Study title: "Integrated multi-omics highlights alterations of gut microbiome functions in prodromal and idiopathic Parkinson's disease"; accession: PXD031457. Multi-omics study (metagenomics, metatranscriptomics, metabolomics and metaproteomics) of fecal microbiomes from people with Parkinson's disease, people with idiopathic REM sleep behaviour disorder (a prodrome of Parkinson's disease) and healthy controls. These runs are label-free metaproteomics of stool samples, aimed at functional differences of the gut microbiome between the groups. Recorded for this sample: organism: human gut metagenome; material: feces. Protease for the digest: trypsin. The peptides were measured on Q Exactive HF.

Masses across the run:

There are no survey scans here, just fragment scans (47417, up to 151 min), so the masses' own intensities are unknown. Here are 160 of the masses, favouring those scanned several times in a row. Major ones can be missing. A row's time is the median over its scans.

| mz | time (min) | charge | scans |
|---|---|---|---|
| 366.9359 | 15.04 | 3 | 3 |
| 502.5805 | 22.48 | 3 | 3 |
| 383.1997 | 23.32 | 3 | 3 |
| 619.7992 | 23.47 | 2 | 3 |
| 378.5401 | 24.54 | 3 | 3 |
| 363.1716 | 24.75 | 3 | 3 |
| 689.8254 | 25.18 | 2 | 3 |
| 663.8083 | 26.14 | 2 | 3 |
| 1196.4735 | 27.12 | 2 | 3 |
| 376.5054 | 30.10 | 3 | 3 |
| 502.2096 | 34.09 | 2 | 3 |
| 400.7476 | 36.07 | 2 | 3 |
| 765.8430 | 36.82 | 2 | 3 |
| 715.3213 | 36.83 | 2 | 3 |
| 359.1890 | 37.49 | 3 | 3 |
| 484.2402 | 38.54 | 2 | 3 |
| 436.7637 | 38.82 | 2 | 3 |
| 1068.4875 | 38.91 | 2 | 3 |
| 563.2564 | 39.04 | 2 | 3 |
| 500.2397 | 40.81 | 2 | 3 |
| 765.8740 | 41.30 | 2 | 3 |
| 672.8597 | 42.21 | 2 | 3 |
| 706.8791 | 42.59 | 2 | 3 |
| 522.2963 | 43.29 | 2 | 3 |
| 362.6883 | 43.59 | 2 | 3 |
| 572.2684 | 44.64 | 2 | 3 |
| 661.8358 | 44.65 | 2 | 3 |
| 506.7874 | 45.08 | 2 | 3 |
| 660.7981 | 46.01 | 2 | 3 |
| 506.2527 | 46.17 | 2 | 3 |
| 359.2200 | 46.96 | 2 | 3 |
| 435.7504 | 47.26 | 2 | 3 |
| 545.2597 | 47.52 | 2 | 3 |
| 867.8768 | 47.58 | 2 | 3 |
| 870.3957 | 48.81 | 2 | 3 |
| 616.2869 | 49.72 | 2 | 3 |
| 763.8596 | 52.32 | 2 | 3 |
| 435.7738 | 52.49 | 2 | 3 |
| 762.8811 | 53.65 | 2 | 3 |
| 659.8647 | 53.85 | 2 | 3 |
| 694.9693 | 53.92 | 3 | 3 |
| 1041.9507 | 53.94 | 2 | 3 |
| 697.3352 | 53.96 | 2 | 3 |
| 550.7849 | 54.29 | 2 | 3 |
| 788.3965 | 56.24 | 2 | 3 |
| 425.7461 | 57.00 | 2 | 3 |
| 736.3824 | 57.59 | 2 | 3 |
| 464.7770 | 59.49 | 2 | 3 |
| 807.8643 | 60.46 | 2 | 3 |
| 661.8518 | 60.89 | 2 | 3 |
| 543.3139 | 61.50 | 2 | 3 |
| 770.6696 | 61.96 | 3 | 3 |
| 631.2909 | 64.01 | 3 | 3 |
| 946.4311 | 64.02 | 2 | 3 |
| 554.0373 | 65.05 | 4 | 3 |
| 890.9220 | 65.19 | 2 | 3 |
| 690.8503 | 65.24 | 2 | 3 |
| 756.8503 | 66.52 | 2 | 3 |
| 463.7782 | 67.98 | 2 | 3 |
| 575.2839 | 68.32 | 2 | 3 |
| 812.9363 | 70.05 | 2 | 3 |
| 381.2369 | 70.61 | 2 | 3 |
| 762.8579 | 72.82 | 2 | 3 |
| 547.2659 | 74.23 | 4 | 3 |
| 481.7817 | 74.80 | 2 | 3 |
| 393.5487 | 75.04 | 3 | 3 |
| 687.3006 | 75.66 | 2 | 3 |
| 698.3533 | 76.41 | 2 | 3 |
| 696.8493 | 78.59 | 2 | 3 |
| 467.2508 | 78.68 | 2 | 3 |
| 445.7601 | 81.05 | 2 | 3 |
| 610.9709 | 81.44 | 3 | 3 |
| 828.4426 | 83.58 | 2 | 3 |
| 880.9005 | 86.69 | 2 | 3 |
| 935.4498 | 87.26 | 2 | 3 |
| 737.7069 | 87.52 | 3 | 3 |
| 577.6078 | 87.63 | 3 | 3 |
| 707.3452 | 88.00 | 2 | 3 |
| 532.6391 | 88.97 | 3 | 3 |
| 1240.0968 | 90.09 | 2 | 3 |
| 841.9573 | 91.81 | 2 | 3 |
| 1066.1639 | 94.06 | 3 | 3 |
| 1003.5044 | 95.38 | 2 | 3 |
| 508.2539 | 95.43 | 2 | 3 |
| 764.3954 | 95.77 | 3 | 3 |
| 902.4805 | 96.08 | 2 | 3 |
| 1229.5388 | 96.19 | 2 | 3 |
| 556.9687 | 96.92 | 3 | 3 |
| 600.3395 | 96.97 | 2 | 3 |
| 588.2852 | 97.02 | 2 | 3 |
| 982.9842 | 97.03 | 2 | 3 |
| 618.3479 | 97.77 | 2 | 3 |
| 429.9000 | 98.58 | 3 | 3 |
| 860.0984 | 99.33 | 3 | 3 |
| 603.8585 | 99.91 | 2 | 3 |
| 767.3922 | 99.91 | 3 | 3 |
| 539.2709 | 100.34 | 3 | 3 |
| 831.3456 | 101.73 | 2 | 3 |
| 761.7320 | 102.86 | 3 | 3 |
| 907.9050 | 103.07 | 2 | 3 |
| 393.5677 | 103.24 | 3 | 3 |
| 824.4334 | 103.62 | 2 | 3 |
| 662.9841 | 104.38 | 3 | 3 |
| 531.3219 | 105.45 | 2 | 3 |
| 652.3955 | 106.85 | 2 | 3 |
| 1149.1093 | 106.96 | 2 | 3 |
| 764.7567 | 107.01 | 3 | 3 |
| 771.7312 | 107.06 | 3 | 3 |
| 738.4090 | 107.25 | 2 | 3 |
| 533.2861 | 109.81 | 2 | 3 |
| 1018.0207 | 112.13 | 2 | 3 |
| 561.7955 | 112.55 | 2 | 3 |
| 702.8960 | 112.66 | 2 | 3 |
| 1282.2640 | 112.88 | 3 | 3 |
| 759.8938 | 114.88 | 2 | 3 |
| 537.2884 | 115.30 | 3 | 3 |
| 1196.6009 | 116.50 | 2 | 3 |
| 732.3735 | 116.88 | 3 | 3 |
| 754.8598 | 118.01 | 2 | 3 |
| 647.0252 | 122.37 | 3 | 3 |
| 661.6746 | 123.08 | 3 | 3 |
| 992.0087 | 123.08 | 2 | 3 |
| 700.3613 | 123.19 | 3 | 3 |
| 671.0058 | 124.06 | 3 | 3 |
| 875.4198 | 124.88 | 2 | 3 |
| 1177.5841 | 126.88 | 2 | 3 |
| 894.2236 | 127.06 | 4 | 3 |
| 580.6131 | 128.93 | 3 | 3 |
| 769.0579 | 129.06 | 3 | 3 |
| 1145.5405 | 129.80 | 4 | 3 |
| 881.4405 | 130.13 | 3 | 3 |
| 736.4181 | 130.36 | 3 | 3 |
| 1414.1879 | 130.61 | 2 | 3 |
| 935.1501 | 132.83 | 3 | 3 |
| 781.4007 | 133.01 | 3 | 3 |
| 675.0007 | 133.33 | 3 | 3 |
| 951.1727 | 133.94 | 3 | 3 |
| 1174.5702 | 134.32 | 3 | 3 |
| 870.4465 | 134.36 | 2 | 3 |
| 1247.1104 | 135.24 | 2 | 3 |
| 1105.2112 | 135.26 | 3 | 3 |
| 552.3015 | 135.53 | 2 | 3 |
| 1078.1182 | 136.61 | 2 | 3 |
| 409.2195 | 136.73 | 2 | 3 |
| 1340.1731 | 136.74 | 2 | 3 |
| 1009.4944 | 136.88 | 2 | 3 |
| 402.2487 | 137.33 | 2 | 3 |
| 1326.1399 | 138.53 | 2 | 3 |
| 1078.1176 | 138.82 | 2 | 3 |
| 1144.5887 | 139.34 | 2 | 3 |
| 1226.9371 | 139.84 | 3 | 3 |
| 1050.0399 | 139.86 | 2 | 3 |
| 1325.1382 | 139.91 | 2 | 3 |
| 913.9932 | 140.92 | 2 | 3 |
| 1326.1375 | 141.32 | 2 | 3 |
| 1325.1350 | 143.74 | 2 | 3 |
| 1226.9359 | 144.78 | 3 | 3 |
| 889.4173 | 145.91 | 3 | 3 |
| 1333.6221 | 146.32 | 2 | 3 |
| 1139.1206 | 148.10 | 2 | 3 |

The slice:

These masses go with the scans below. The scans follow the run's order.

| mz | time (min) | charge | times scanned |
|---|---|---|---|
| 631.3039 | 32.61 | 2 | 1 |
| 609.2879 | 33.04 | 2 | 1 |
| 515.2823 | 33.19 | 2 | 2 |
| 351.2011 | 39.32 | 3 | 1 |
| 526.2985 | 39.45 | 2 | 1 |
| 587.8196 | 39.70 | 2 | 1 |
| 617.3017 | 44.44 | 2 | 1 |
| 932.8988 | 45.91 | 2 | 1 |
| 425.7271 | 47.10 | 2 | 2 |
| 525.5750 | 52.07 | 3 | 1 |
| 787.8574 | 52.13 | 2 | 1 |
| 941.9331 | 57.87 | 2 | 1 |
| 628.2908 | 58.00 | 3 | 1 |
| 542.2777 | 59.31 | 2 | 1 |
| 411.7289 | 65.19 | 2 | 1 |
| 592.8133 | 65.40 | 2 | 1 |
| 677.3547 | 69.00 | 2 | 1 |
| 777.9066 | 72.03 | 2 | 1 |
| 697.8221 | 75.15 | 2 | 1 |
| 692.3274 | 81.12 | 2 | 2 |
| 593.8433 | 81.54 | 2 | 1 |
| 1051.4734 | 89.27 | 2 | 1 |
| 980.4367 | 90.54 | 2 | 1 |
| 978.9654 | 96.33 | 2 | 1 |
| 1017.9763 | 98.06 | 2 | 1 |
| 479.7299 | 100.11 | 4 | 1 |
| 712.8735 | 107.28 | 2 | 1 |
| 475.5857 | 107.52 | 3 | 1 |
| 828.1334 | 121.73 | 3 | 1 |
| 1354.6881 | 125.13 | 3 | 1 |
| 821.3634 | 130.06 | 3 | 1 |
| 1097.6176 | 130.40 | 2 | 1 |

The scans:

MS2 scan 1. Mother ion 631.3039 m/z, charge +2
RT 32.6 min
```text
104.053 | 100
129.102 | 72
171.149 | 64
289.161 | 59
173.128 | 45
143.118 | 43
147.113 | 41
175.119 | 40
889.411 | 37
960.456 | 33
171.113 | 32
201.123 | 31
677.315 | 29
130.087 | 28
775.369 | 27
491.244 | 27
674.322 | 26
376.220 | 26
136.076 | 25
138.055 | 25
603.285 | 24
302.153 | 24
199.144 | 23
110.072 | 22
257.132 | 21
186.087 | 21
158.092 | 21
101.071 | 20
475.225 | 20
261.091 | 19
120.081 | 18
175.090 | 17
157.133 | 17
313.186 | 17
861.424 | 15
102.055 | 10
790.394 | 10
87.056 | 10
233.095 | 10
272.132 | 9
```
Best match: GLMANTAQADNR
ID confidence: confident, 99%
Labelled peaks: 175.119 (y1) | 289.161 (y2) | 475.225 (y4) | 603.285 (y5) | 674.322 (y6) | 775.369 (y7) | 889.411 (y8) | 960.456 (y9) | 171.113 (b2) | 302.153 (b3) | 158.092 (y1-NH3) | 272.132 (y2-NH3) | 143.118 (a2) | 186.087 (int. AN) | 87.056 (imm. N) | 101.071 (imm. Q) | 104.053 (imm. M)

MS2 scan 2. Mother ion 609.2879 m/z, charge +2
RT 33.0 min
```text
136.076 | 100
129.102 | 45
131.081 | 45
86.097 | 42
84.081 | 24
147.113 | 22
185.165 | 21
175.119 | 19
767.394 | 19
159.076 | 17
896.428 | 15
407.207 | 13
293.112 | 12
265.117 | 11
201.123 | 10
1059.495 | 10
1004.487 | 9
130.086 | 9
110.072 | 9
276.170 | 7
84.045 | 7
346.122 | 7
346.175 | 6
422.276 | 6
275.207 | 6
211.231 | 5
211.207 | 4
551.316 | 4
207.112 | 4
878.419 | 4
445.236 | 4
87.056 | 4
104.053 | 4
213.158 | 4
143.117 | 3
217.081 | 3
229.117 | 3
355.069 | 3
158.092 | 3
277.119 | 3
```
Best match: SAYETDEFKK
ID confidence: confident, 99%
Labelled peaks: 147.113 (y1) | 275.207 (y2) | 422.276 (y3) | 551.316 (y4) | 767.394 (y6) | 896.428 (y7) | 1059.495 (y8) | 159.076 (b2) | 129.102 (y1-H2O) | 130.086 (y1-NH3) | 878.419 (y7-H2O) | 131.081 (a2) | 217.081 (int. TD) | 265.117 (int. YE-CO) | 276.170 (int. FK) | 277.119 (int. EF) | 293.112 (int. YE) | 346.122 (int. ETD) | 84.045 (imm. E-H2O) | 84.081 (imm. K-NH3) | 136.076 (imm. Y)

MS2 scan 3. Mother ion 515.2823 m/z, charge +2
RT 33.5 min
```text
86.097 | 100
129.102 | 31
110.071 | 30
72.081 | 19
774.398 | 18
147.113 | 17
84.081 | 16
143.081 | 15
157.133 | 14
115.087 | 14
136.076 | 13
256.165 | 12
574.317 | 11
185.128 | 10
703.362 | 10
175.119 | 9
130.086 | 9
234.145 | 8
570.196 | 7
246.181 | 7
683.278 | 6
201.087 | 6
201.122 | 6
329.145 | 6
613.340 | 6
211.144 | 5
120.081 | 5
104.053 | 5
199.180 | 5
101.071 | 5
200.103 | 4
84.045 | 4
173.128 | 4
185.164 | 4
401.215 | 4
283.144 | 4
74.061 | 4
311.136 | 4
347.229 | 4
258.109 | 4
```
Best match: AALAEAQEVK
ID confidence: confident, 99%
Labelled peaks: 147.113 (y1) | 246.181 (y2) | 574.317 (y5) | 703.362 (y6) | 774.398 (y7) | 143.081 (b2) | 256.165 (b3) | 129.102 (y1-H2O) | 130.086 (y1-NH3) | 115.087 (a2) | 157.133 (int. AL-CO) | 185.128 (int. AL) | 200.103 (int. AQ) | 201.087 (int. AE) | 258.109 (int. QE) | 311.136 (int. EAQ-H2O) | 329.145 (int. EAQ) | 72.081 (imm. V) | 84.045 (imm. E-H2O) | 84.081 (imm. K-NH3) | 86.097 (imm. L/I) | 101.071 (imm. Q)

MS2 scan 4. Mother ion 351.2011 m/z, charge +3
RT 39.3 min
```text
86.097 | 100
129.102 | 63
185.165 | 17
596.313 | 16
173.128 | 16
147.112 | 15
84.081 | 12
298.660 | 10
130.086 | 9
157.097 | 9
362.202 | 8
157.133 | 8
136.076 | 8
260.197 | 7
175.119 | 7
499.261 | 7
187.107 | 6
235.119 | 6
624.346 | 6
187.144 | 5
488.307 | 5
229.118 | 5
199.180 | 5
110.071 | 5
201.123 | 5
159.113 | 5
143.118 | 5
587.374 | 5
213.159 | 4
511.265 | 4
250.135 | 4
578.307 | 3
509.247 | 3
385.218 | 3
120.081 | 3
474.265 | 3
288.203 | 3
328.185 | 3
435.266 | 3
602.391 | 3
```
Best match: GVVSLPHGTGK
ID confidence: confident, 99%
Labelled peaks: 147.112 (y1) | 362.202 (y4) | 499.261 (y5) | 250.135 (y5²⁺) | 596.313 (y6) | 298.660 (y6²⁺) | 157.097 (b2) | 130.086 (y1-NH3) | 187.107 (y2-NH3) | 578.307 (y6-H2O) | 129.102 (a2) | 173.128 (int. SL-CO) | 201.123 (int. SL) | 235.119 (int. PH) | 84.081 (imm. K-NH3) | 86.097 (imm. L/I) | 110.071 (imm. H)

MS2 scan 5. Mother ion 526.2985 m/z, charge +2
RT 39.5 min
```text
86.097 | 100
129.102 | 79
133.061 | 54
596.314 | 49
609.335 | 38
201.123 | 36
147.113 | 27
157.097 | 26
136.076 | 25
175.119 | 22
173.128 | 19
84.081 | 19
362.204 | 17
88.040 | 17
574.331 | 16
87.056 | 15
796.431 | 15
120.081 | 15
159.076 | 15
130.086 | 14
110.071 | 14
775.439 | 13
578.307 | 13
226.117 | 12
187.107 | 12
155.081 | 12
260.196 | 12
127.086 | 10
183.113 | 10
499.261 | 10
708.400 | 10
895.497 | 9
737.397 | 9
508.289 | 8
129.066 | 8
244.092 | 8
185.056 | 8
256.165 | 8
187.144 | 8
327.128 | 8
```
The same neutral mass as scan 4, in a different charge state and at about the same time. Recurring here: scan 4's b2, y1, y4, y5 and y6.
Best match: GVVSLPHGTGK
ID confidence: confident, 99%
Labelled peaks: 147.113 (y1) | 362.204 (y4) | 499.261 (y5) | 596.314 (y6) | 796.431 (y8) | 895.497 (y9) | 157.097 (b2) | 256.165 (b3) | 130.086 (y1-NH3) | 187.107 (y2-NH3) | 578.307 (y6-H2O) | 129.102 (a2) | 159.076 (int. GT) | 173.128 (int. SL-CO) | 183.113 (int. SL-H2O) | 201.123 (int. SL) | 84.081 (imm. K-NH3) | 86.097 (imm. L/I) | 110.071 (imm. H)

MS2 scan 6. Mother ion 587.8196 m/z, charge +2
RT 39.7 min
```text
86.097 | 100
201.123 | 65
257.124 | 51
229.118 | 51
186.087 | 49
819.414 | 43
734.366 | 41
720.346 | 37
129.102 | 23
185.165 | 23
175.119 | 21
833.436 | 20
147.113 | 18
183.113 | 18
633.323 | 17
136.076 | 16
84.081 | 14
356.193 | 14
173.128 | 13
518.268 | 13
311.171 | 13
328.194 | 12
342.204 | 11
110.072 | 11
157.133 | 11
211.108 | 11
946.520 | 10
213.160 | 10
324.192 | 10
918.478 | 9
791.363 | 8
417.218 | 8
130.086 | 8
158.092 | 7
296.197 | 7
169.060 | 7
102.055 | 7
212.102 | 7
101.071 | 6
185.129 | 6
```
Best match: EVIVTGTDNVK
ID confidence: confident, 99%
Labelled peaks: 147.113 (y1) | 633.323 (y6) | 734.366 (y7) | 833.436 (y8) | 417.218 (y8²⁺) | 946.520 (y9) | 229.118 (b2) | 342.204 (b3) | 129.102 (y1-H2O) | 130.086 (y1-NH3) | 211.108 (b2-H2O) | 324.192 (b3-H2O) | 102.055 (a1) | 201.123 (a2) | 185.165 (int. VI-CO) | 213.160 (int. VI) | 84.081 (imm. K-NH3) | 86.097 (imm. L/I)
Probably co-isolated: ANAVVMATGGAGR [z=2] - 175.119 (y1) | 186.087 (b2) | 257.124 (b3) | 356.193 (b4) | 518.268 (y6) | 720.346 (y8) | 819.414 (y9) | 918.478 (y10)

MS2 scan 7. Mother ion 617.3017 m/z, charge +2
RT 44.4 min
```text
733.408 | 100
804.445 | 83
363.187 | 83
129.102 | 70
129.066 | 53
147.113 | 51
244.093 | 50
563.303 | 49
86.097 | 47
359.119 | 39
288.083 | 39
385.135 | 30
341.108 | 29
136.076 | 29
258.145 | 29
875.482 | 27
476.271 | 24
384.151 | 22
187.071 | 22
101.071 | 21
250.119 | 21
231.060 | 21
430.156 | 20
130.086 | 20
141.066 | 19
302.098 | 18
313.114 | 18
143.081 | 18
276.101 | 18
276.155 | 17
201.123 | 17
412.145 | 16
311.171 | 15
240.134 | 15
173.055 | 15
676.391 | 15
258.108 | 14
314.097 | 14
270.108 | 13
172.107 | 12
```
Best match: AGDDAAGLSISEK
ID confidence: confident, 99%
Labelled peaks: 147.113 (y1) | 276.155 (y2) | 363.187 (y3) | 476.271 (y4) | 563.303 (y5) | 676.391 (y6) | 733.408 (y7) | 804.445 (y8) | 875.482 (y9) | 129.066 (b2) | 244.093 (b3) | 359.119 (b4) | 430.156 (b5) | 129.102 (y1-H2O) | 130.086 (y1-NH3) | 258.145 (y2-H2O) | 341.108 (b4-H2O) | 412.145 (b5-H2O) | 101.071 (a2) | 143.081 (int. AA) | 173.055 (int. GD) | 187.071 (int. DA) | 201.123 (int. LS) | 231.060 (int. DD) | 258.108 (int. DAA) | 288.083 (int. GDD) | 302.098 (int. DDA) | 86.097 (imm. L/I)

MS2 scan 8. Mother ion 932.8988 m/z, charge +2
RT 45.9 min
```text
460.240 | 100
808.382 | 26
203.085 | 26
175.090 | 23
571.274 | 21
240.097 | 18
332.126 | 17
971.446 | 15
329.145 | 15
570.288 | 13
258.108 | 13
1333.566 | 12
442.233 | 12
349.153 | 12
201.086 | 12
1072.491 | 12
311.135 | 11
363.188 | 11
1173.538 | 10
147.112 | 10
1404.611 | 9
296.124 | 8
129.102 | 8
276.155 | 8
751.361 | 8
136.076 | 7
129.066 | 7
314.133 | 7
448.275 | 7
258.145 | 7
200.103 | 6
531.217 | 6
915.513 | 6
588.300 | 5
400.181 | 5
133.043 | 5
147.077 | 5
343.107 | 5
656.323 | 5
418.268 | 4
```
Best match: MAEQAC[+57.0215]TTYGYQPSEK at M+1
ID confidence: confident, 99%
Labelled peaks: 147.112 (y1) | 276.155 (y2) | 363.188 (y3) | 460.240 (y4) | 588.300 (y5) | 751.361 (y6) | 808.382 (y7) | 971.446 (y8) | 1072.491 (y9) | 1173.538 (y10) | 1333.566 (y11) | 1404.611 (y12) | 203.085 (b2) | 332.126 (b3) | 531.217 (b5) | 129.102 (y1-H2O) | 258.145 (y2-H2O) | 442.233 (y4-H2O) | 570.288 (y5-H2O) | 571.274 (y5-NH3) | 175.090 (a2) | 200.103 (int. QA) | 201.086 (int. AE) | 240.097 (int. EQ-H2O) | 258.108 (int. EQ) | 296.124 (int. PSE-H2O) | 311.135 (int. AEQ-H2O) | 314.133 (int. PSE) | 329.145 (int. AEQ) | 349.153 (int. GYQ) | 400.181 (int. AEQA) | 133.043 (imm. C(cam)) | 136.076 (imm. Y)

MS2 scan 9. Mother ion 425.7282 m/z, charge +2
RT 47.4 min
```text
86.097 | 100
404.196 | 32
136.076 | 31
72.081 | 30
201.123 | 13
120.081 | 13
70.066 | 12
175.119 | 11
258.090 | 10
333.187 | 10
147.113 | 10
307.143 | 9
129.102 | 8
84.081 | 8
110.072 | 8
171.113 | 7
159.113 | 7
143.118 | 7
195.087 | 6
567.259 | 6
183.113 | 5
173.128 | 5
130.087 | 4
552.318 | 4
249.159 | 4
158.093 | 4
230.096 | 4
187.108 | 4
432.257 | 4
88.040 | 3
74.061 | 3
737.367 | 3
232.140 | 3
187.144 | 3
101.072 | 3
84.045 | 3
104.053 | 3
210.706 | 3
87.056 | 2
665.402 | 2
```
Best match: LGLYPC[+57.0215]K
ID confidence: fairly confident, 95%
Labelled peaks: 147.113 (y1) | 307.143 (y2) | 404.196 (y3) | 567.259 (y4) | 737.367 (y6) | 171.113 (b2) | 129.102 (y1-H2O) | 130.087 (y1-NH3) | 143.118 (a2) | 230.096 (int. PC[+57.0215]-CO) | 258.090 (int. PC[+57.0215]) | 70.066 (imm. P) | 84.081 (imm. K-NH3) | 86.097 (imm. L/I) | 136.076 (imm. Y)

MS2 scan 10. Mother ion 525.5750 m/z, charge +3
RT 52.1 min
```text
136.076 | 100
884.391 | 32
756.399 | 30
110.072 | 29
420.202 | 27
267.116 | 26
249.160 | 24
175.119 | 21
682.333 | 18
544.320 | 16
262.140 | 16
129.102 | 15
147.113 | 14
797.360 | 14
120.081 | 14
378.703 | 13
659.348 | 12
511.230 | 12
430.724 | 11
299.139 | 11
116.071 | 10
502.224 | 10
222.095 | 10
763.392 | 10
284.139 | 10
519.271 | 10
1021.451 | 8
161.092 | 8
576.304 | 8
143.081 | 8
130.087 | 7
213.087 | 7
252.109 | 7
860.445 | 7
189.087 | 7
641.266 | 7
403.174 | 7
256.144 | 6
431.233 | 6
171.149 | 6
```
Best match: IYYNHSDYVGGMR
ID confidence: confident, 99%
Labelled peaks: 175.119 (y1) | 420.202 (y4) | 519.271 (y5) | 682.333 (y6) | 797.360 (y7) | 884.391 (y8) | 1021.451 (y9) | 511.230 (y9²⁺) | 403.174 (y4-NH3) | 502.224 (y9-H2O²⁺) | 641.266 (y11-NH3²⁺) | 249.160 (a2) | 252.109 (int. NH) | 110.072 (imm. H) | 136.076 (imm. Y)

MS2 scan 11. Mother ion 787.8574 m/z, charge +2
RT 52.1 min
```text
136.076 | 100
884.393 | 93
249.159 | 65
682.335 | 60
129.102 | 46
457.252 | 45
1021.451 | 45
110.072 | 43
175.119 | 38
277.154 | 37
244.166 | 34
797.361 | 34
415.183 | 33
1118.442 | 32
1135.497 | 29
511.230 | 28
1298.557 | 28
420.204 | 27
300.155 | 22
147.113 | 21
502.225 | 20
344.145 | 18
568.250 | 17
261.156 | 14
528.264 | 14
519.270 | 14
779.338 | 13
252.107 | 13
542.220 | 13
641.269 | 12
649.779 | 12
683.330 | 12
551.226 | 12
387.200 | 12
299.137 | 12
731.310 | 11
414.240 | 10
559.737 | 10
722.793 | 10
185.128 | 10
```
The same neutral mass as scan 10, in a different charge state and at about the same time. The peaks in common include scan 10's y1, y4, y5, y6, y7, y8, y9 and y9²⁺.
Best match: IYYNHSDYVGGMR
ID confidence: confident, 99%
Labelled peaks: 175.119 (y1) | 420.204 (y4) | 519.270 (y5) | 682.335 (y6) | 797.361 (y7) | 884.393 (y8) | 1021.451 (y9) | 511.230 (y9²⁺) | 1135.497 (y10) | 568.250 (y10²⁺) | 1298.557 (y11) | 649.779 (y11²⁺) | 731.310 (y12²⁺) | 277.154 (b2) | 502.225 (y9-H2O²⁺) | 559.737 (y10-NH3²⁺) | 641.269 (y11-NH3²⁺) | 722.793 (y12-NH3²⁺) | 249.159 (a2) | 779.338 (precursor-NH3²⁺) | 252.107 (int. NH) | 110.072 (imm. H) | 136.076 (imm. Y)

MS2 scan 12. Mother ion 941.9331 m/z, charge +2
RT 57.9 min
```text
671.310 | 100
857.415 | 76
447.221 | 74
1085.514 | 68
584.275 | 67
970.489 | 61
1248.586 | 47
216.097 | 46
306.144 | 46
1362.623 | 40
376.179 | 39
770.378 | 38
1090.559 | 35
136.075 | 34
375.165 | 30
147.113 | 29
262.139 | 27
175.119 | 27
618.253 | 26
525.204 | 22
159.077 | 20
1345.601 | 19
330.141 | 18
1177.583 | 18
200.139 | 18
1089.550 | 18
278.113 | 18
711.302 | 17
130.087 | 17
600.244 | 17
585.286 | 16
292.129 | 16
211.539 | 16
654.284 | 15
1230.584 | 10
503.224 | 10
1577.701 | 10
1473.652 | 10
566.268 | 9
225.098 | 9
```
Best match: TGFSQNYDLSVSHANDK
ID confidence: confident, 99%
Labelled peaks: 147.113 (y1) | 262.139 (y2) | 376.179 (y3) | 447.221 (y4) | 584.275 (y5) | 671.310 (y6) | 770.378 (y7) | 857.415 (y8) | 970.489 (y9) | 1085.514 (y10) | 1248.586 (y11) | 1362.623 (y12) | 1577.701 (y14) | 159.077 (b2) | 306.144 (b3) | 130.087 (y1-NH3) | 566.268 (y5-H2O) | 654.284 (y6-NH3) | 1230.584 (y11-H2O) | 1345.601 (y12-NH3) | 1473.652 (y13-NH3) | 375.165 (b4-H2O) | 503.224 (b5-H2O) | 618.253 (b6-NH3) | 216.097 (int. SQ) | 225.098 (int. SH) | 278.113 (int. NY) | 292.129 (int. GFS) | 330.141 (int. SQN) | 136.075 (imm. Y)

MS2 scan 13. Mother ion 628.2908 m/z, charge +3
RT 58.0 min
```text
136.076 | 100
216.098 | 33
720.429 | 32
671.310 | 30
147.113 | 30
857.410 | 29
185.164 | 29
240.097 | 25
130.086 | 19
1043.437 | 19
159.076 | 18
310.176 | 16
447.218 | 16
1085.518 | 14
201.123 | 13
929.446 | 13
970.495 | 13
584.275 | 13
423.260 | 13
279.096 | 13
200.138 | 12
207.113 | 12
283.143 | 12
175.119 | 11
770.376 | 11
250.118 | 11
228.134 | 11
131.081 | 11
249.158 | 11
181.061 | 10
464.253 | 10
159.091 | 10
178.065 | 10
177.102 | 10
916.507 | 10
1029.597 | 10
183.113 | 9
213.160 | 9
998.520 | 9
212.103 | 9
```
The same neutral mass as scan 12, in a different charge state and at about the same time. Recurring here: that scan's y1, y4, y5, y6, y7, y8, y9 and y10.
Best match: TGFSQNYDLSVSHANDK
ID confidence: confident, 99%
Labelled peaks: 147.113 (y1) | 447.218 (y4) | 584.275 (y5) | 671.310 (y6) | 770.376 (y7) | 857.410 (y8) | 970.495 (y9) | 1085.518 (y10) | 159.076 (b2) | 130.086 (y1-NH3) | 131.081 (a2) | 183.113 (int. LS-H2O) | 201.123 (int. LS) | 216.098 (int. SQ) | 279.096 (int. YD) | 136.076 (imm. Y)

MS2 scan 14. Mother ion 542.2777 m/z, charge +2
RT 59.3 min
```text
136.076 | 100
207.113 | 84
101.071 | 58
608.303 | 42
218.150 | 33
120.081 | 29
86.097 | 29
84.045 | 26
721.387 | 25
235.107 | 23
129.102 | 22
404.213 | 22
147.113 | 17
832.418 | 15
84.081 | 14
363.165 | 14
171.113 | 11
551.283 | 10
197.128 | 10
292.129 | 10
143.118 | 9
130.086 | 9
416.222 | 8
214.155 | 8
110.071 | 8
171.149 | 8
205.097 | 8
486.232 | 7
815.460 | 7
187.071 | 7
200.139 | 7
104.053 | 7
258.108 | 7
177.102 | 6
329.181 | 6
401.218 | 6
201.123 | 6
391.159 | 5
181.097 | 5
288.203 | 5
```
Best match: AYQLGFGEAK
ID confidence: confident, 99%
Labelled peaks: 147.113 (y1) | 218.150 (y2) | 404.213 (y4) | 551.283 (y5) | 608.303 (y6) | 721.387 (y7) | 235.107 (b2) | 363.165 (b3) | 129.102 (y1-H2O) | 130.086 (y1-NH3) | 200.139 (y2-H2O) | 201.123 (y2-NH3) | 329.181 (y3-H2O) | 832.418 (y8-NH3) | 416.222 (y8-H2O²⁺) | 207.113 (a2) | 143.118 (int. LG-CO) | 171.113 (int. LG) | 177.102 (int. GF-CO) | 187.071 (int. GE) | 205.097 (int. GF) | 258.108 (int. GEA) | 292.129 (int. YQ) | 391.159 (int. GFGE) | 84.045 (imm. E-H2O) | 84.081 (imm. K-NH3) | 86.097 (imm. L/I) | 101.071 (imm. Q) | 120.081 (imm. F) | 136.076 (imm. Y)

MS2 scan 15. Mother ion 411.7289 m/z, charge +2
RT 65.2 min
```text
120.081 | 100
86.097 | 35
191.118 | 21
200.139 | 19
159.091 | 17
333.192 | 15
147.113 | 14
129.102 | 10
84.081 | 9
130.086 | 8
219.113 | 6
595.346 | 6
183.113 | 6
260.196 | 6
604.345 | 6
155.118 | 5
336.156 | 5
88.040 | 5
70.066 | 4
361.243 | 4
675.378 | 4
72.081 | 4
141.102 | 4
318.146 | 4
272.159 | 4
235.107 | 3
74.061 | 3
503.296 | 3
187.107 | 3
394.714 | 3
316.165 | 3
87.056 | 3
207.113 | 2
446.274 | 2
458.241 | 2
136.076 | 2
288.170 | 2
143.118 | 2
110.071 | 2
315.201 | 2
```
Best match: FATGLWK
ID confidence: fairly confident, 95%
Labelled peaks: 147.113 (y1) | 333.192 (y2) | 446.274 (y3) | 503.296 (y4) | 604.345 (y5) | 675.378 (y6) | 219.113 (b2) | 129.102 (y1-H2O) | 130.086 (y1-NH3) | 316.165 (y2-NH3) | 191.118 (a2) | 272.159 (int. TGL) | 458.241 (int. TGLW) | 74.061 (imm. T) | 84.081 (imm. K-NH3) | 86.097 (imm. L/I) | 120.081 (imm. F) | 159.091 (imm. W)

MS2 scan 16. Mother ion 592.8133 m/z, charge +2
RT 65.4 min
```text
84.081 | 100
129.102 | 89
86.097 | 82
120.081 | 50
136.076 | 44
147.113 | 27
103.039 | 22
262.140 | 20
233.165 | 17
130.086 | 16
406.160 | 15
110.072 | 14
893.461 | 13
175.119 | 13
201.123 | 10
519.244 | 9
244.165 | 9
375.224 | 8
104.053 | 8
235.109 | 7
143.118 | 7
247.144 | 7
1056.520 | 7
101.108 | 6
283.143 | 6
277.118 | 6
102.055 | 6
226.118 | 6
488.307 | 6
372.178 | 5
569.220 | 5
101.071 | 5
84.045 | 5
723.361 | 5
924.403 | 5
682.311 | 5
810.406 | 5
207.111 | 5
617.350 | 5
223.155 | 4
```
Best match: KYFEELIDK
ID confidence: confident, 99%
Labelled peaks: 147.113 (y1) | 262.140 (y2) | 375.224 (y3) | 488.307 (y4) | 617.350 (y5) | 893.461 (y7) | 1056.520 (y8) | 810.406 (b6) | 129.102 (y1-H2O) | 130.086 (y1-NH3) | 101.108 (a1) | 277.118 (int. FE) | 372.178 (int. EEL) | 406.160 (int. FEE) | 519.244 (int. FEEL) | 569.220 (int. YFEE) | 84.045 (imm. E-H2O) | 84.081 (imm. K-NH3) | 86.097 (imm. L/I) | 102.055 (imm. E) | 120.081 (imm. F) | 136.076 (imm. Y)

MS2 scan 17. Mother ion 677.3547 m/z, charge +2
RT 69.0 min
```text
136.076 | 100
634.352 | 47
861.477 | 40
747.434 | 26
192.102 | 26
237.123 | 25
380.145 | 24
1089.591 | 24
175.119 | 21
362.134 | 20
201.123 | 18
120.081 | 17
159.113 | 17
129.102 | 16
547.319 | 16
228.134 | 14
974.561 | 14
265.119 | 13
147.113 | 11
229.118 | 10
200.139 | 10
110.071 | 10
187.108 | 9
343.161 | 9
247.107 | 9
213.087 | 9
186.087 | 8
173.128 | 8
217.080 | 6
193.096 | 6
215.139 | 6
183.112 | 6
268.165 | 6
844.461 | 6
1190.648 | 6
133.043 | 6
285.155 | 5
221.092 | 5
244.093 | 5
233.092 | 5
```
Best match: YTDLNLSSATIR
ID confidence: confident, 99%
Labelled peaks: 175.119 (y1) | 547.319 (y5) | 634.352 (y6) | 747.434 (y7) | 861.477 (y8) | 974.561 (y9) | 1089.591 (y10) | 1190.648 (y11) | 265.119 (b2) | 380.145 (b3) | 247.107 (b2-H2O) | 362.134 (b3-H2O) | 237.123 (a2) | 173.128 (int. LS-CO) | 183.112 (int. LS-H2O) | 200.139 (int. LN-CO) | 201.123 (int. LS) | 215.139 (int. TI) | 217.080 (int. TD) | 228.134 (int. LN) | 229.118 (int. DL) | 343.161 (int. DLN) | 136.076 (imm. Y)

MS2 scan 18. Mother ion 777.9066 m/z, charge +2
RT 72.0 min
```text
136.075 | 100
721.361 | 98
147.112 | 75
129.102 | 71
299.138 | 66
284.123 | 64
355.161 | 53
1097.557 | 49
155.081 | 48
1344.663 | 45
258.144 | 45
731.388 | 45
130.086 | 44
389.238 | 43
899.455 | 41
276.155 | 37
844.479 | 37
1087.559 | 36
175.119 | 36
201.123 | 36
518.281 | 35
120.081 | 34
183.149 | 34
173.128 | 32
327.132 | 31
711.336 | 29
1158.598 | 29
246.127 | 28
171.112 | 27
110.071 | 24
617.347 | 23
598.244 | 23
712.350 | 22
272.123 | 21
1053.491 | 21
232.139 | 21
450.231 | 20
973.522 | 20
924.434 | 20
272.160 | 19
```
Best match: IPGEANELNVELEK
ID confidence: confident, 99%
Labelled peaks: 147.112 (y1) | 276.155 (y2) | 389.238 (y3) | 518.281 (y4) | 617.347 (y5) | 731.388 (y6) | 844.479 (y7) | 973.522 (y8) | 1087.559 (y9) | 1158.598 (y10) | 1344.663 (y12) | 721.361 (y13²⁺) | 711.336 (b7) | 129.102 (y1-H2O) | 130.086 (y1-NH3) | 258.144 (y2-H2O) | 712.350 (y13-H2O²⁺) | 450.231 (b5-H2O) | 183.149 (a2) | 155.081 (int. PG) | 284.123 (int. PGE) | 355.161 (int. PGEA) | 598.244 (int. PGEANE)

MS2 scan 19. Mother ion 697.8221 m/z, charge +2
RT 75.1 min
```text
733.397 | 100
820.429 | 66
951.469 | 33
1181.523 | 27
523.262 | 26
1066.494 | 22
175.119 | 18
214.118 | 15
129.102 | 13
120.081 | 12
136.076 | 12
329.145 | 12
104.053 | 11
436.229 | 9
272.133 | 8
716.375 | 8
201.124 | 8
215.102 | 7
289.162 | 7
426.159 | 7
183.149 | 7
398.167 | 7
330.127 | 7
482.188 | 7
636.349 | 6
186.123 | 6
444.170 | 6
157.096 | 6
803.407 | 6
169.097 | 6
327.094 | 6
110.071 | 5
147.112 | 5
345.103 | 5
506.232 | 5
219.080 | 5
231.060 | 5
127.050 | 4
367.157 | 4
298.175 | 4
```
Best match: GGVDDMSPISFNR
ID confidence: confident, 99%
Labelled peaks: 175.119 (y1) | 289.162 (y2) | 436.229 (y3) | 523.262 (y4) | 636.349 (y5) | 733.397 (y6) | 820.429 (y7) | 951.469 (y8) | 1066.494 (y9) | 1181.523 (y10) | 214.118 (b3) | 329.145 (b4) | 444.170 (b5) | 272.133 (y2-NH3) | 506.232 (y4-NH3) | 716.375 (y6-NH3) | 803.407 (y7-NH3) | 426.159 (b5-H2O) | 186.123 (a3) | 129.102 (int. GV-CO) | 157.096 (int. GV) | 201.124 (int. IS) | 215.102 (int. VD) | 219.080 (int. MS) | 231.060 (int. DD) | 298.175 (int. SPI) | 330.127 (int. VDD) | 104.053 (imm. M) | 120.081 (imm. F)

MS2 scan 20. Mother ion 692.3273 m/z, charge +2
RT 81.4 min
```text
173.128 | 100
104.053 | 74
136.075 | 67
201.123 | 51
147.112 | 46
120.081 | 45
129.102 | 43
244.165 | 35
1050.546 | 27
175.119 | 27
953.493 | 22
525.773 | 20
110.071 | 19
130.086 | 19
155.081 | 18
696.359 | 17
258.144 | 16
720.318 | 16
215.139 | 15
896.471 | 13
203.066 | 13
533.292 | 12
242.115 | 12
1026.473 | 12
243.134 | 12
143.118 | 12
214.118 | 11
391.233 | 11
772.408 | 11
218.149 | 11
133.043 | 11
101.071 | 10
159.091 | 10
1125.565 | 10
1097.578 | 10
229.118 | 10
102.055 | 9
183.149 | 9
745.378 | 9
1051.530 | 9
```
Best match: DSMPGSLYSDLAK
ID confidence: confident, 99%
Labelled peaks: 147.112 (y1) | 218.149 (y2) | 533.292 (y5) | 696.359 (y6) | 896.471 (y8) | 953.493 (y9) | 1050.546 (y10) | 525.773 (y10²⁺) | 203.066 (b2) | 129.102 (y1-H2O) | 130.086 (y1-NH3) | 201.123 (y2-NH3) | 155.081 (int. PG) | 229.118 (int. DL) | 242.115 (int. PGS) | 258.144 (int. GSL) | 104.053 (imm. M) | 136.075 (imm. Y)

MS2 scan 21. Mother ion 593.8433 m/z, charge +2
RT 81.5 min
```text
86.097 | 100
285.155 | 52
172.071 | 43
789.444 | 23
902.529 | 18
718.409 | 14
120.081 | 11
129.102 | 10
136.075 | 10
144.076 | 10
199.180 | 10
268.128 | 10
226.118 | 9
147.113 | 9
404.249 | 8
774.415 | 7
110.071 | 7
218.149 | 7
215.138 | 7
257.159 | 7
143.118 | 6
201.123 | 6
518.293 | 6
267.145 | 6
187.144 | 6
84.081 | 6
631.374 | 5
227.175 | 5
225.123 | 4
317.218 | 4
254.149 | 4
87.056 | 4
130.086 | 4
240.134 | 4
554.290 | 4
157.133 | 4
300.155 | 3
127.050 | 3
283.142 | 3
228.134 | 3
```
Best match: NGLLASLNSVAK
ID confidence: confident, 99%
Labelled peaks: 147.113 (y1) | 218.149 (y2) | 317.218 (y3) | 404.249 (y4) | 518.293 (y5) | 631.374 (y6) | 718.409 (y7) | 789.444 (y8) | 902.529 (y9) | 172.071 (b2) | 285.155 (b3) | 129.102 (y1-H2O) | 130.086 (y1-NH3) | 201.123 (y2-NH3) | 267.145 (b3-H2O) | 268.128 (b3-NH3) | 87.056 (a1) | 144.076 (a2) | 257.159 (a3) | 199.180 (int. LL-CO) | 227.175 (int. LL) | 228.134 (int. LN) | 84.081 (imm. K-NH3) | 86.097 (imm. L/I)

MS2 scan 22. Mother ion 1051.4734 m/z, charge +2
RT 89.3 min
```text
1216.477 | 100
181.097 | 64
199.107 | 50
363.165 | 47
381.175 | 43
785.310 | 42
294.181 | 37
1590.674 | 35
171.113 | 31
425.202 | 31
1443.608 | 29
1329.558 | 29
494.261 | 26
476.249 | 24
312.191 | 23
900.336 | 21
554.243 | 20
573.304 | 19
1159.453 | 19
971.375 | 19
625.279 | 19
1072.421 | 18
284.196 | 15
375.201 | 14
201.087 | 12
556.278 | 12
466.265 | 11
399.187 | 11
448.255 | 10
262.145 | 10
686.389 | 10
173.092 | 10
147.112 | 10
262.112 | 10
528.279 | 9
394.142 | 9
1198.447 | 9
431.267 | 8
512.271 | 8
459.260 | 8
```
Best match: EAPTIFNIGSTADC[+57.0215]AEYDK
ID confidence: confident, 99%
Labelled peaks: 147.112 (y1) | 425.202 (y3) | 554.243 (y4) | 625.279 (y5) | 785.310 (y6) | 900.336 (y7) | 971.375 (y8) | 1072.421 (y9) | 1159.453 (y10) | 1216.477 (y11) | 1329.558 (y12) | 1443.608 (y13) | 1590.674 (y14) | 201.087 (b2) | 399.187 (b4) | 512.271 (b5) | 381.175 (b4-H2O) | 494.261 (b5-H2O) | 173.092 (a2) | 171.113 (int. IG) | 181.097 (int. PT-H2O) | 199.107 (int. PT) | 294.181 (int. PTI-H2O) | 312.191 (int. PTI) | 375.201 (int. IFN) | 459.260 (int. PTIF) | 476.249 (int. TIFN) | 573.304 (int. PTIFN) | 686.389 (int. PTIFNI)

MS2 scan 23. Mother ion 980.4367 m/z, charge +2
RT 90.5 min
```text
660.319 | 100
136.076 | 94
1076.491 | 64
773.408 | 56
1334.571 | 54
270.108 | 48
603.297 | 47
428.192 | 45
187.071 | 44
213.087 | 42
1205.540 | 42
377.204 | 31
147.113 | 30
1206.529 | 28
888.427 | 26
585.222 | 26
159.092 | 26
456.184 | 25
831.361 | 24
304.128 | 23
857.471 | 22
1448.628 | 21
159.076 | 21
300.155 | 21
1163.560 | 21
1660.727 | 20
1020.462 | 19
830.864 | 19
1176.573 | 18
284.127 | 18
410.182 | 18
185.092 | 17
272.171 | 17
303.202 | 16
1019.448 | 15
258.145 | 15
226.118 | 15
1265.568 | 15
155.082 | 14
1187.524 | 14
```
Best match: GEIPDGWEGMDIGPETEK
ID confidence: confident, 99%
Labelled peaks: 147.113 (y1) | 377.204 (y3) | 603.297 (y5) | 660.319 (y6) | 773.408 (y7) | 888.427 (y8) | 1076.491 (y10) | 1205.540 (y11) | 1448.628 (y13) | 1660.727 (y15) | 830.864 (y15²⁺) | 187.071 (b2) | 300.155 (b3) | 258.145 (y2-H2O) | 1187.524 (y11-H2O) | 159.076 (a2) | 155.082 (int. GP) | 185.092 (int. PD-CO) | 213.087 (int. PD) | 270.108 (int. PDG) | 284.127 (int. GPE) | 159.092 (imm. W) | 831.361 (y15²⁺ isotope)

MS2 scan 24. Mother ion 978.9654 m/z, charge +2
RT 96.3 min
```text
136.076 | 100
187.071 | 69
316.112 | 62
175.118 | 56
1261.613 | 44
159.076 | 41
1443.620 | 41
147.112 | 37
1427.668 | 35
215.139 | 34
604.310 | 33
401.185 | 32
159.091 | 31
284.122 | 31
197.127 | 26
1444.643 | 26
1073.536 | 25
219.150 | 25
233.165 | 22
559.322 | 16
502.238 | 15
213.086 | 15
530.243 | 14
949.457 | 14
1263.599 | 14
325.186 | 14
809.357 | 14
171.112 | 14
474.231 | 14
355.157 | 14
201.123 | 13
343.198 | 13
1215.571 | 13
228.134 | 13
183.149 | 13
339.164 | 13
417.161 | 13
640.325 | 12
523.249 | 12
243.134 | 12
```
Best match: GEEITPDAAGPESVYFFK
ID confidence: fairly confident, 90%
Labelled peaks: 147.112 (y1) | 604.310 (y4) | 1427.668 (y13) | 187.071 (b2) | 316.112 (b3) | 530.243 (b5) | 159.076 (a2) | 284.122 (int. PDA) | 355.157 (int. PDAA) | 136.076 (imm. Y)

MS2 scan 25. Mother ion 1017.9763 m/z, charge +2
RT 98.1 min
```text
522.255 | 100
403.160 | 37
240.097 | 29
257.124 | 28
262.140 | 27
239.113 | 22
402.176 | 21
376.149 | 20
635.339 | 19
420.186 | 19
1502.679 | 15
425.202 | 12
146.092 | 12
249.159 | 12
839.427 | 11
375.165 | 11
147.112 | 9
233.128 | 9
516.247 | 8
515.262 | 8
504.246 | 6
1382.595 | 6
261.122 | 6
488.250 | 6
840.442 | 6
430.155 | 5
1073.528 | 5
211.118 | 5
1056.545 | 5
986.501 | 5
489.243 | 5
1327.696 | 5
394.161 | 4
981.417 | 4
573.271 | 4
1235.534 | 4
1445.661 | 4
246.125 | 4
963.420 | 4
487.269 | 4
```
Best match: QQYIGGGEESFGFLPYDK
ID confidence: confident, 99%
Labelled peaks: 147.112 (y1) | 262.140 (y2) | 425.202 (y3) | 522.255 (y4) | 635.339 (y5) | 839.427 (y7) | 986.501 (y8) | 1073.528 (y9) | 1445.661 (y13) | 1502.679 (y14) | 257.124 (b2) | 420.186 (b3) | 504.246 (y4-H2O) | 239.113 (b2-H2O) | 240.097 (b2-NH3) | 402.176 (b3-H2O) | 403.160 (b3-NH3) | 515.262 (b4-H2O) | 516.247 (b4-NH3) | 573.271 (b5-NH3) | 1235.534 (b12-H2O) | 1382.595 (b13-H2O) | 233.128 (int. PY-CO) | 261.122 (int. PY) | 376.149 (int. PYD)

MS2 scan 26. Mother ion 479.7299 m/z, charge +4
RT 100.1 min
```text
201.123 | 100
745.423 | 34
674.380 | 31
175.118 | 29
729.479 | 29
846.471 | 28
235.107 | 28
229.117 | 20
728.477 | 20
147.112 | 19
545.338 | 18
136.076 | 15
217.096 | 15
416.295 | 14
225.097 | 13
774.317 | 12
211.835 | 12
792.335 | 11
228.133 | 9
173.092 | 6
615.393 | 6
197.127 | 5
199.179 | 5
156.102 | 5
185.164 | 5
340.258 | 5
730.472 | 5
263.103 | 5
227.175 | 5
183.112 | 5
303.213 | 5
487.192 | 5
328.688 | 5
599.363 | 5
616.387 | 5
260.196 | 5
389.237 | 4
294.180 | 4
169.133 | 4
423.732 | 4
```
Best match: FDFSHFSAMTAEELKR
ID confidence: tentative, 50%
Other possibilities: FDFSHFSAMTAEEIKR - tentative, 50%
These differ only by I and L, which have the same mass.
Labelled peaks, assuming the first: 175.118 (y1) | 303.213 (y2) | 416.295 (y3) | 545.338 (y4) | 674.380 (y5) | 745.423 (y6) | 846.471 (y7) | 423.732 (y7²⁺) | 263.103 (b2) | 328.688 (y5-H2O²⁺) | 235.107 (a2) | 487.192 (int. DFSH)

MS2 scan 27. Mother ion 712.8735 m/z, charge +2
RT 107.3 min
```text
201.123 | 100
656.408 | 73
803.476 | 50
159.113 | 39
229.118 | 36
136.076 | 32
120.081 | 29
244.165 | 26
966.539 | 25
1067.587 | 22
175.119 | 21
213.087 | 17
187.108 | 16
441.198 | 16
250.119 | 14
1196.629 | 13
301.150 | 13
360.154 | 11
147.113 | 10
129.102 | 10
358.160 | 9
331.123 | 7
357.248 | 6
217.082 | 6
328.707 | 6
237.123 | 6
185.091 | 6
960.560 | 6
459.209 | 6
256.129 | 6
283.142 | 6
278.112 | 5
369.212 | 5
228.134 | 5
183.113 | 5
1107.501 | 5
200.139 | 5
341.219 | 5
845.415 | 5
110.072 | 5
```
Best match: DIETYFPSAILR
ID confidence: confident, 99%
Labelled peaks: 175.119 (y1) | 656.408 (y6) | 328.707 (y6²⁺) | 803.476 (y7) | 966.539 (y8) | 1067.587 (y9) | 1196.629 (y10) | 229.118 (b2) | 358.160 (b3) | 459.209 (b4) | 441.198 (b4-H2O) | 201.123 (a2) | 185.091 (int. PS) | 256.129 (int. PSA) | 369.212 (int. PSAI) | 120.081 (imm. F) | 136.076 (imm. Y)

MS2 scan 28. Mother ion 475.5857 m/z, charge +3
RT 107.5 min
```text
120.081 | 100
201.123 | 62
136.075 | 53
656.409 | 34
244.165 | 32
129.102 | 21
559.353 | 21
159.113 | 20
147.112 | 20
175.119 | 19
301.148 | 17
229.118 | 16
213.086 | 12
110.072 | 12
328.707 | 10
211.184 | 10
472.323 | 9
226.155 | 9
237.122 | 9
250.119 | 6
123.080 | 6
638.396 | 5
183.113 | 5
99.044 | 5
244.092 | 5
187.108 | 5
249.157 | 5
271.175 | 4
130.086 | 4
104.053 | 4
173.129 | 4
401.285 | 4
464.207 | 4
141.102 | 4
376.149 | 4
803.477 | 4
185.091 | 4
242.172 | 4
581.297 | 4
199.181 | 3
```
The same neutral mass as scan 27, in a different charge state and at about the same time. Recurring here: scan 27's b2, y1, y6, y6²⁺ and y7.
Best match: DIETYFPSAILR
ID confidence: confident, 99%
Labelled peaks: 175.119 (y1) | 401.285 (y3) | 472.323 (y4) | 559.353 (y5) | 656.409 (y6) | 328.707 (y6²⁺) | 803.477 (y7) | 229.118 (b2) | 271.175 (y2-NH3) | 638.396 (y6-H2O) | 201.123 (a2) | 185.091 (int. PS) | 120.081 (imm. F) | 136.075 (imm. Y)

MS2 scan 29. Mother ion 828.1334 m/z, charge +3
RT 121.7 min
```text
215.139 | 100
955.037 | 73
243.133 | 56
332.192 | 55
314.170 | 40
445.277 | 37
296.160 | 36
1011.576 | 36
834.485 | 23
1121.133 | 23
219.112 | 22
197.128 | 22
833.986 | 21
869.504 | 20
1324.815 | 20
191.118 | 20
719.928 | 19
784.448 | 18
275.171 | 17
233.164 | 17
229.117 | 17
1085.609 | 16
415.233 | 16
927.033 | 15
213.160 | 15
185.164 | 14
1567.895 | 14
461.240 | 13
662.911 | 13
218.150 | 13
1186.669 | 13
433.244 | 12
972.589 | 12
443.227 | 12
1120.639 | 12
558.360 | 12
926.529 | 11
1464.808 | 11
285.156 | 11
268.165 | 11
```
Best match: EIAFLGNAVENPVRPFVAILGGAK
ID confidence: confident, 99%
Labelled peaks: 218.150 (y2) | 275.171 (y3) | 332.192 (y4) | 445.277 (y5) | 558.360 (y6) | 972.589 (y10) | 1324.815 (y13) | 662.911 (y13²⁺) | 719.928 (y14²⁺) | 1567.895 (y15) | 784.448 (y15²⁺) | 833.986 (y16²⁺) | 869.504 (y17²⁺) | 926.529 (y18²⁺) | 955.037 (y19²⁺) | 1011.576 (y20²⁺) | 1120.639 (y22²⁺) | 243.133 (b2) | 314.170 (b3) | 461.240 (b4) | 296.160 (b3-H2O) | 443.227 (b4-H2O) | 215.139 (a2) | 433.244 (a4) | 191.118 (int. AF-CO) | 197.128 (int. PV) | 219.112 (int. AF) | 229.117 (int. VE) | 285.156 (int. LGN) | 415.233 (int. PFVA) | 834.485 (y16²⁺ isotope) | 927.033 (y18²⁺ isotope) | 1121.133 (y22²⁺ isotope)

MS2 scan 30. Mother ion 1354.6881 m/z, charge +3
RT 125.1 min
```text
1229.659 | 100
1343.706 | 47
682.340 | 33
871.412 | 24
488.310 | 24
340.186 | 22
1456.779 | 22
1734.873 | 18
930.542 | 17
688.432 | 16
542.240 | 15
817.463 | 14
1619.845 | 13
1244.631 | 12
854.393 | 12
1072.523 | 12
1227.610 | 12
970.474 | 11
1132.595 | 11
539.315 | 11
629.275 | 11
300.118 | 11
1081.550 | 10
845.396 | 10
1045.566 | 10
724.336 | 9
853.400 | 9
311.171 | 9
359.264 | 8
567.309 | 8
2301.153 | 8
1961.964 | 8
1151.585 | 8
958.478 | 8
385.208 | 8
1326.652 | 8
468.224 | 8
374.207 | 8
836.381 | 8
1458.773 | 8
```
Best match: GIGTINNSNPLYIVDGMPIEGGIDYLNPSDIESIEVLK at M+2
ID confidence: fairly confident, 90%
Labelled peaks: 359.264 (y3) | 488.310 (y4) | 688.432 (y6) | 817.463 (y7) | 930.542 (y8) | 1045.566 (y9) | 1132.595 (y10) | 1229.659 (y11) | 1343.706 (y12) | 1619.845 (y14) | 1734.873 (y15) | 2301.153 (y21) | 871.412 (b9) | 1081.550 (b11) | 1244.631 (b12) | 1456.779 (b14) | 311.171 (b4-H2O) | 853.400 (b9-H2O) | 854.393 (b9-NH3) | 1227.610 (b12-NH3) | 300.118 (int. PSD) | 340.186 (int. PIE) | 374.207 (int. PLY) | 385.208 (int. IVDG) | 542.240 (int. PSDIE) | 567.309 (int. PIEGGI) | 629.275 (int. PSDIES)

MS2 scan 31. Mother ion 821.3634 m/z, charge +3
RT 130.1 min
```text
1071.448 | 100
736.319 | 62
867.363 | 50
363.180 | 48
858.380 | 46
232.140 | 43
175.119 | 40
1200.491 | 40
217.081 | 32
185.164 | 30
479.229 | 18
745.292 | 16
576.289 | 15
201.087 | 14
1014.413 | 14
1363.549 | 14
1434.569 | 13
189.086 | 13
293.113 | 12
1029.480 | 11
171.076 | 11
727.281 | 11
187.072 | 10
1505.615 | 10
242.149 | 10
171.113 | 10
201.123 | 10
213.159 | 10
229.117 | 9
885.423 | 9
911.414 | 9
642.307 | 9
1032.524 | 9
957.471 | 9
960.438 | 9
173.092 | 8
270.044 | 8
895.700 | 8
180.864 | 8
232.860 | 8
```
Best match: TDADAEAALVAAYEGFMC[+57.0215]NVMGR
ID confidence: confident, 99%
Labelled peaks: 175.119 (y1) | 232.140 (y2) | 363.180 (y3) | 576.289 (y5) | 736.319 (y6) | 867.363 (y7) | 1014.413 (y8) | 1071.448 (y9) | 1200.491 (y10) | 1363.549 (y11) | 1434.569 (y12) | 1505.615 (y13) | 217.081 (b2) | 745.292 (b8) | 858.380 (b9) | 727.281 (b8-H2O) | 189.086 (a2) | 171.113 (int. VA) | 173.092 (int. AE-CO) | 185.164 (int. LV-CO) | 187.072 (int. DA) | 201.087 (int. AE) | 213.159 (int. LV) | 242.149 (int. VAA) | 293.113 (int. YE)

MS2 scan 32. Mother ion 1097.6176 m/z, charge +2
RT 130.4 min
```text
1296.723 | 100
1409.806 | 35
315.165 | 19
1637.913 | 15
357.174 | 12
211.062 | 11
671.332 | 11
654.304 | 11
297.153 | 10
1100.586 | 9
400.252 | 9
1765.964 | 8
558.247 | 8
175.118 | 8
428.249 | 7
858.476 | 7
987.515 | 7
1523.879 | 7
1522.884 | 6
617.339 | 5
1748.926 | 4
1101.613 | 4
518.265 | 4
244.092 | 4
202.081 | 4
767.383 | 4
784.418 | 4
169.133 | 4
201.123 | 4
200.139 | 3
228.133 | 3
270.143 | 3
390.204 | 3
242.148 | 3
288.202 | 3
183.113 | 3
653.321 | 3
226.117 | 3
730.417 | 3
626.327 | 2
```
Best match: not identified

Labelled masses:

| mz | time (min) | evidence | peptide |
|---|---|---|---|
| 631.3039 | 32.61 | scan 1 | GLMANTAQADNR |
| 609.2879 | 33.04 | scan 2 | SAYETDEFKK |
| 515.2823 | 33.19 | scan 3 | AALAEAQEVK |
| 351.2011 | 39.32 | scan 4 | GVVSLPHGTGK |
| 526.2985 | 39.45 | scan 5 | GVVSLPHGTGK |
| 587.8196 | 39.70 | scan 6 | EVIVTGTDNVK |
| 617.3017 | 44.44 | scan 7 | AGDDAAGLSISEK |
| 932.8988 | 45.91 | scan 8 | MAEQAC[+57.0215]TTYGYQPSEK at M+1 |
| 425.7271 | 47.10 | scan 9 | LGLYPC[+57.0215]K |
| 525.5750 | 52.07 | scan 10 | IYYNHSDYVGGMR |
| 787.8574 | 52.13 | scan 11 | IYYNHSDYVGGMR |
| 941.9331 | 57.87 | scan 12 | TGFSQNYDLSVSHANDK |
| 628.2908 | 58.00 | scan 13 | TGFSQNYDLSVSHANDK |
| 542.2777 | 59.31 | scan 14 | AYQLGFGEAK |
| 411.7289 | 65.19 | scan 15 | FATGLWK |
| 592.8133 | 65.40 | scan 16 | KYFEELIDK |
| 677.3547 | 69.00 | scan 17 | YTDLNLSSATIR |
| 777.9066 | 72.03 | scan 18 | IPGEANELNVELEK |
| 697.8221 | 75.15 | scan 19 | GGVDDMSPISFNR |
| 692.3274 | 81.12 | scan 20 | DSMPGSLYSDLAK |
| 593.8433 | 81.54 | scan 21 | NGLLASLNSVAK |
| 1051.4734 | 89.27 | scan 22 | EAPTIFNIGSTADC[+57.0215]AEYDK |
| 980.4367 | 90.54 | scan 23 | GEIPDGWEGMDIGPETEK |
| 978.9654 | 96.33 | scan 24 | GEEITPDAAGPESVYFFK |
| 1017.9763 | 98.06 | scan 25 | QQYIGGGEESFGFLPYDK |
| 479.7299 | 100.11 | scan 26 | FDFSHFSAMTAEELKR (I or L uncertain) |
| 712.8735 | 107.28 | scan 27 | DIETYFPSAILR |
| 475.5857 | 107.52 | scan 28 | DIETYFPSAILR |
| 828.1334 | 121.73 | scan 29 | EIAFLGNAVENPVRPFVAILGGAK |
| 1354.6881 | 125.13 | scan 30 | GIGTINNSNPLYIVDGMPIEGGIDYLNPSDIESIEVLK at M+2 |
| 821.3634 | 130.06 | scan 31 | TDADAEAALVAAYEGFMC[+57.0215]NVMGR |
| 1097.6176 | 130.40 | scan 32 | unassigned |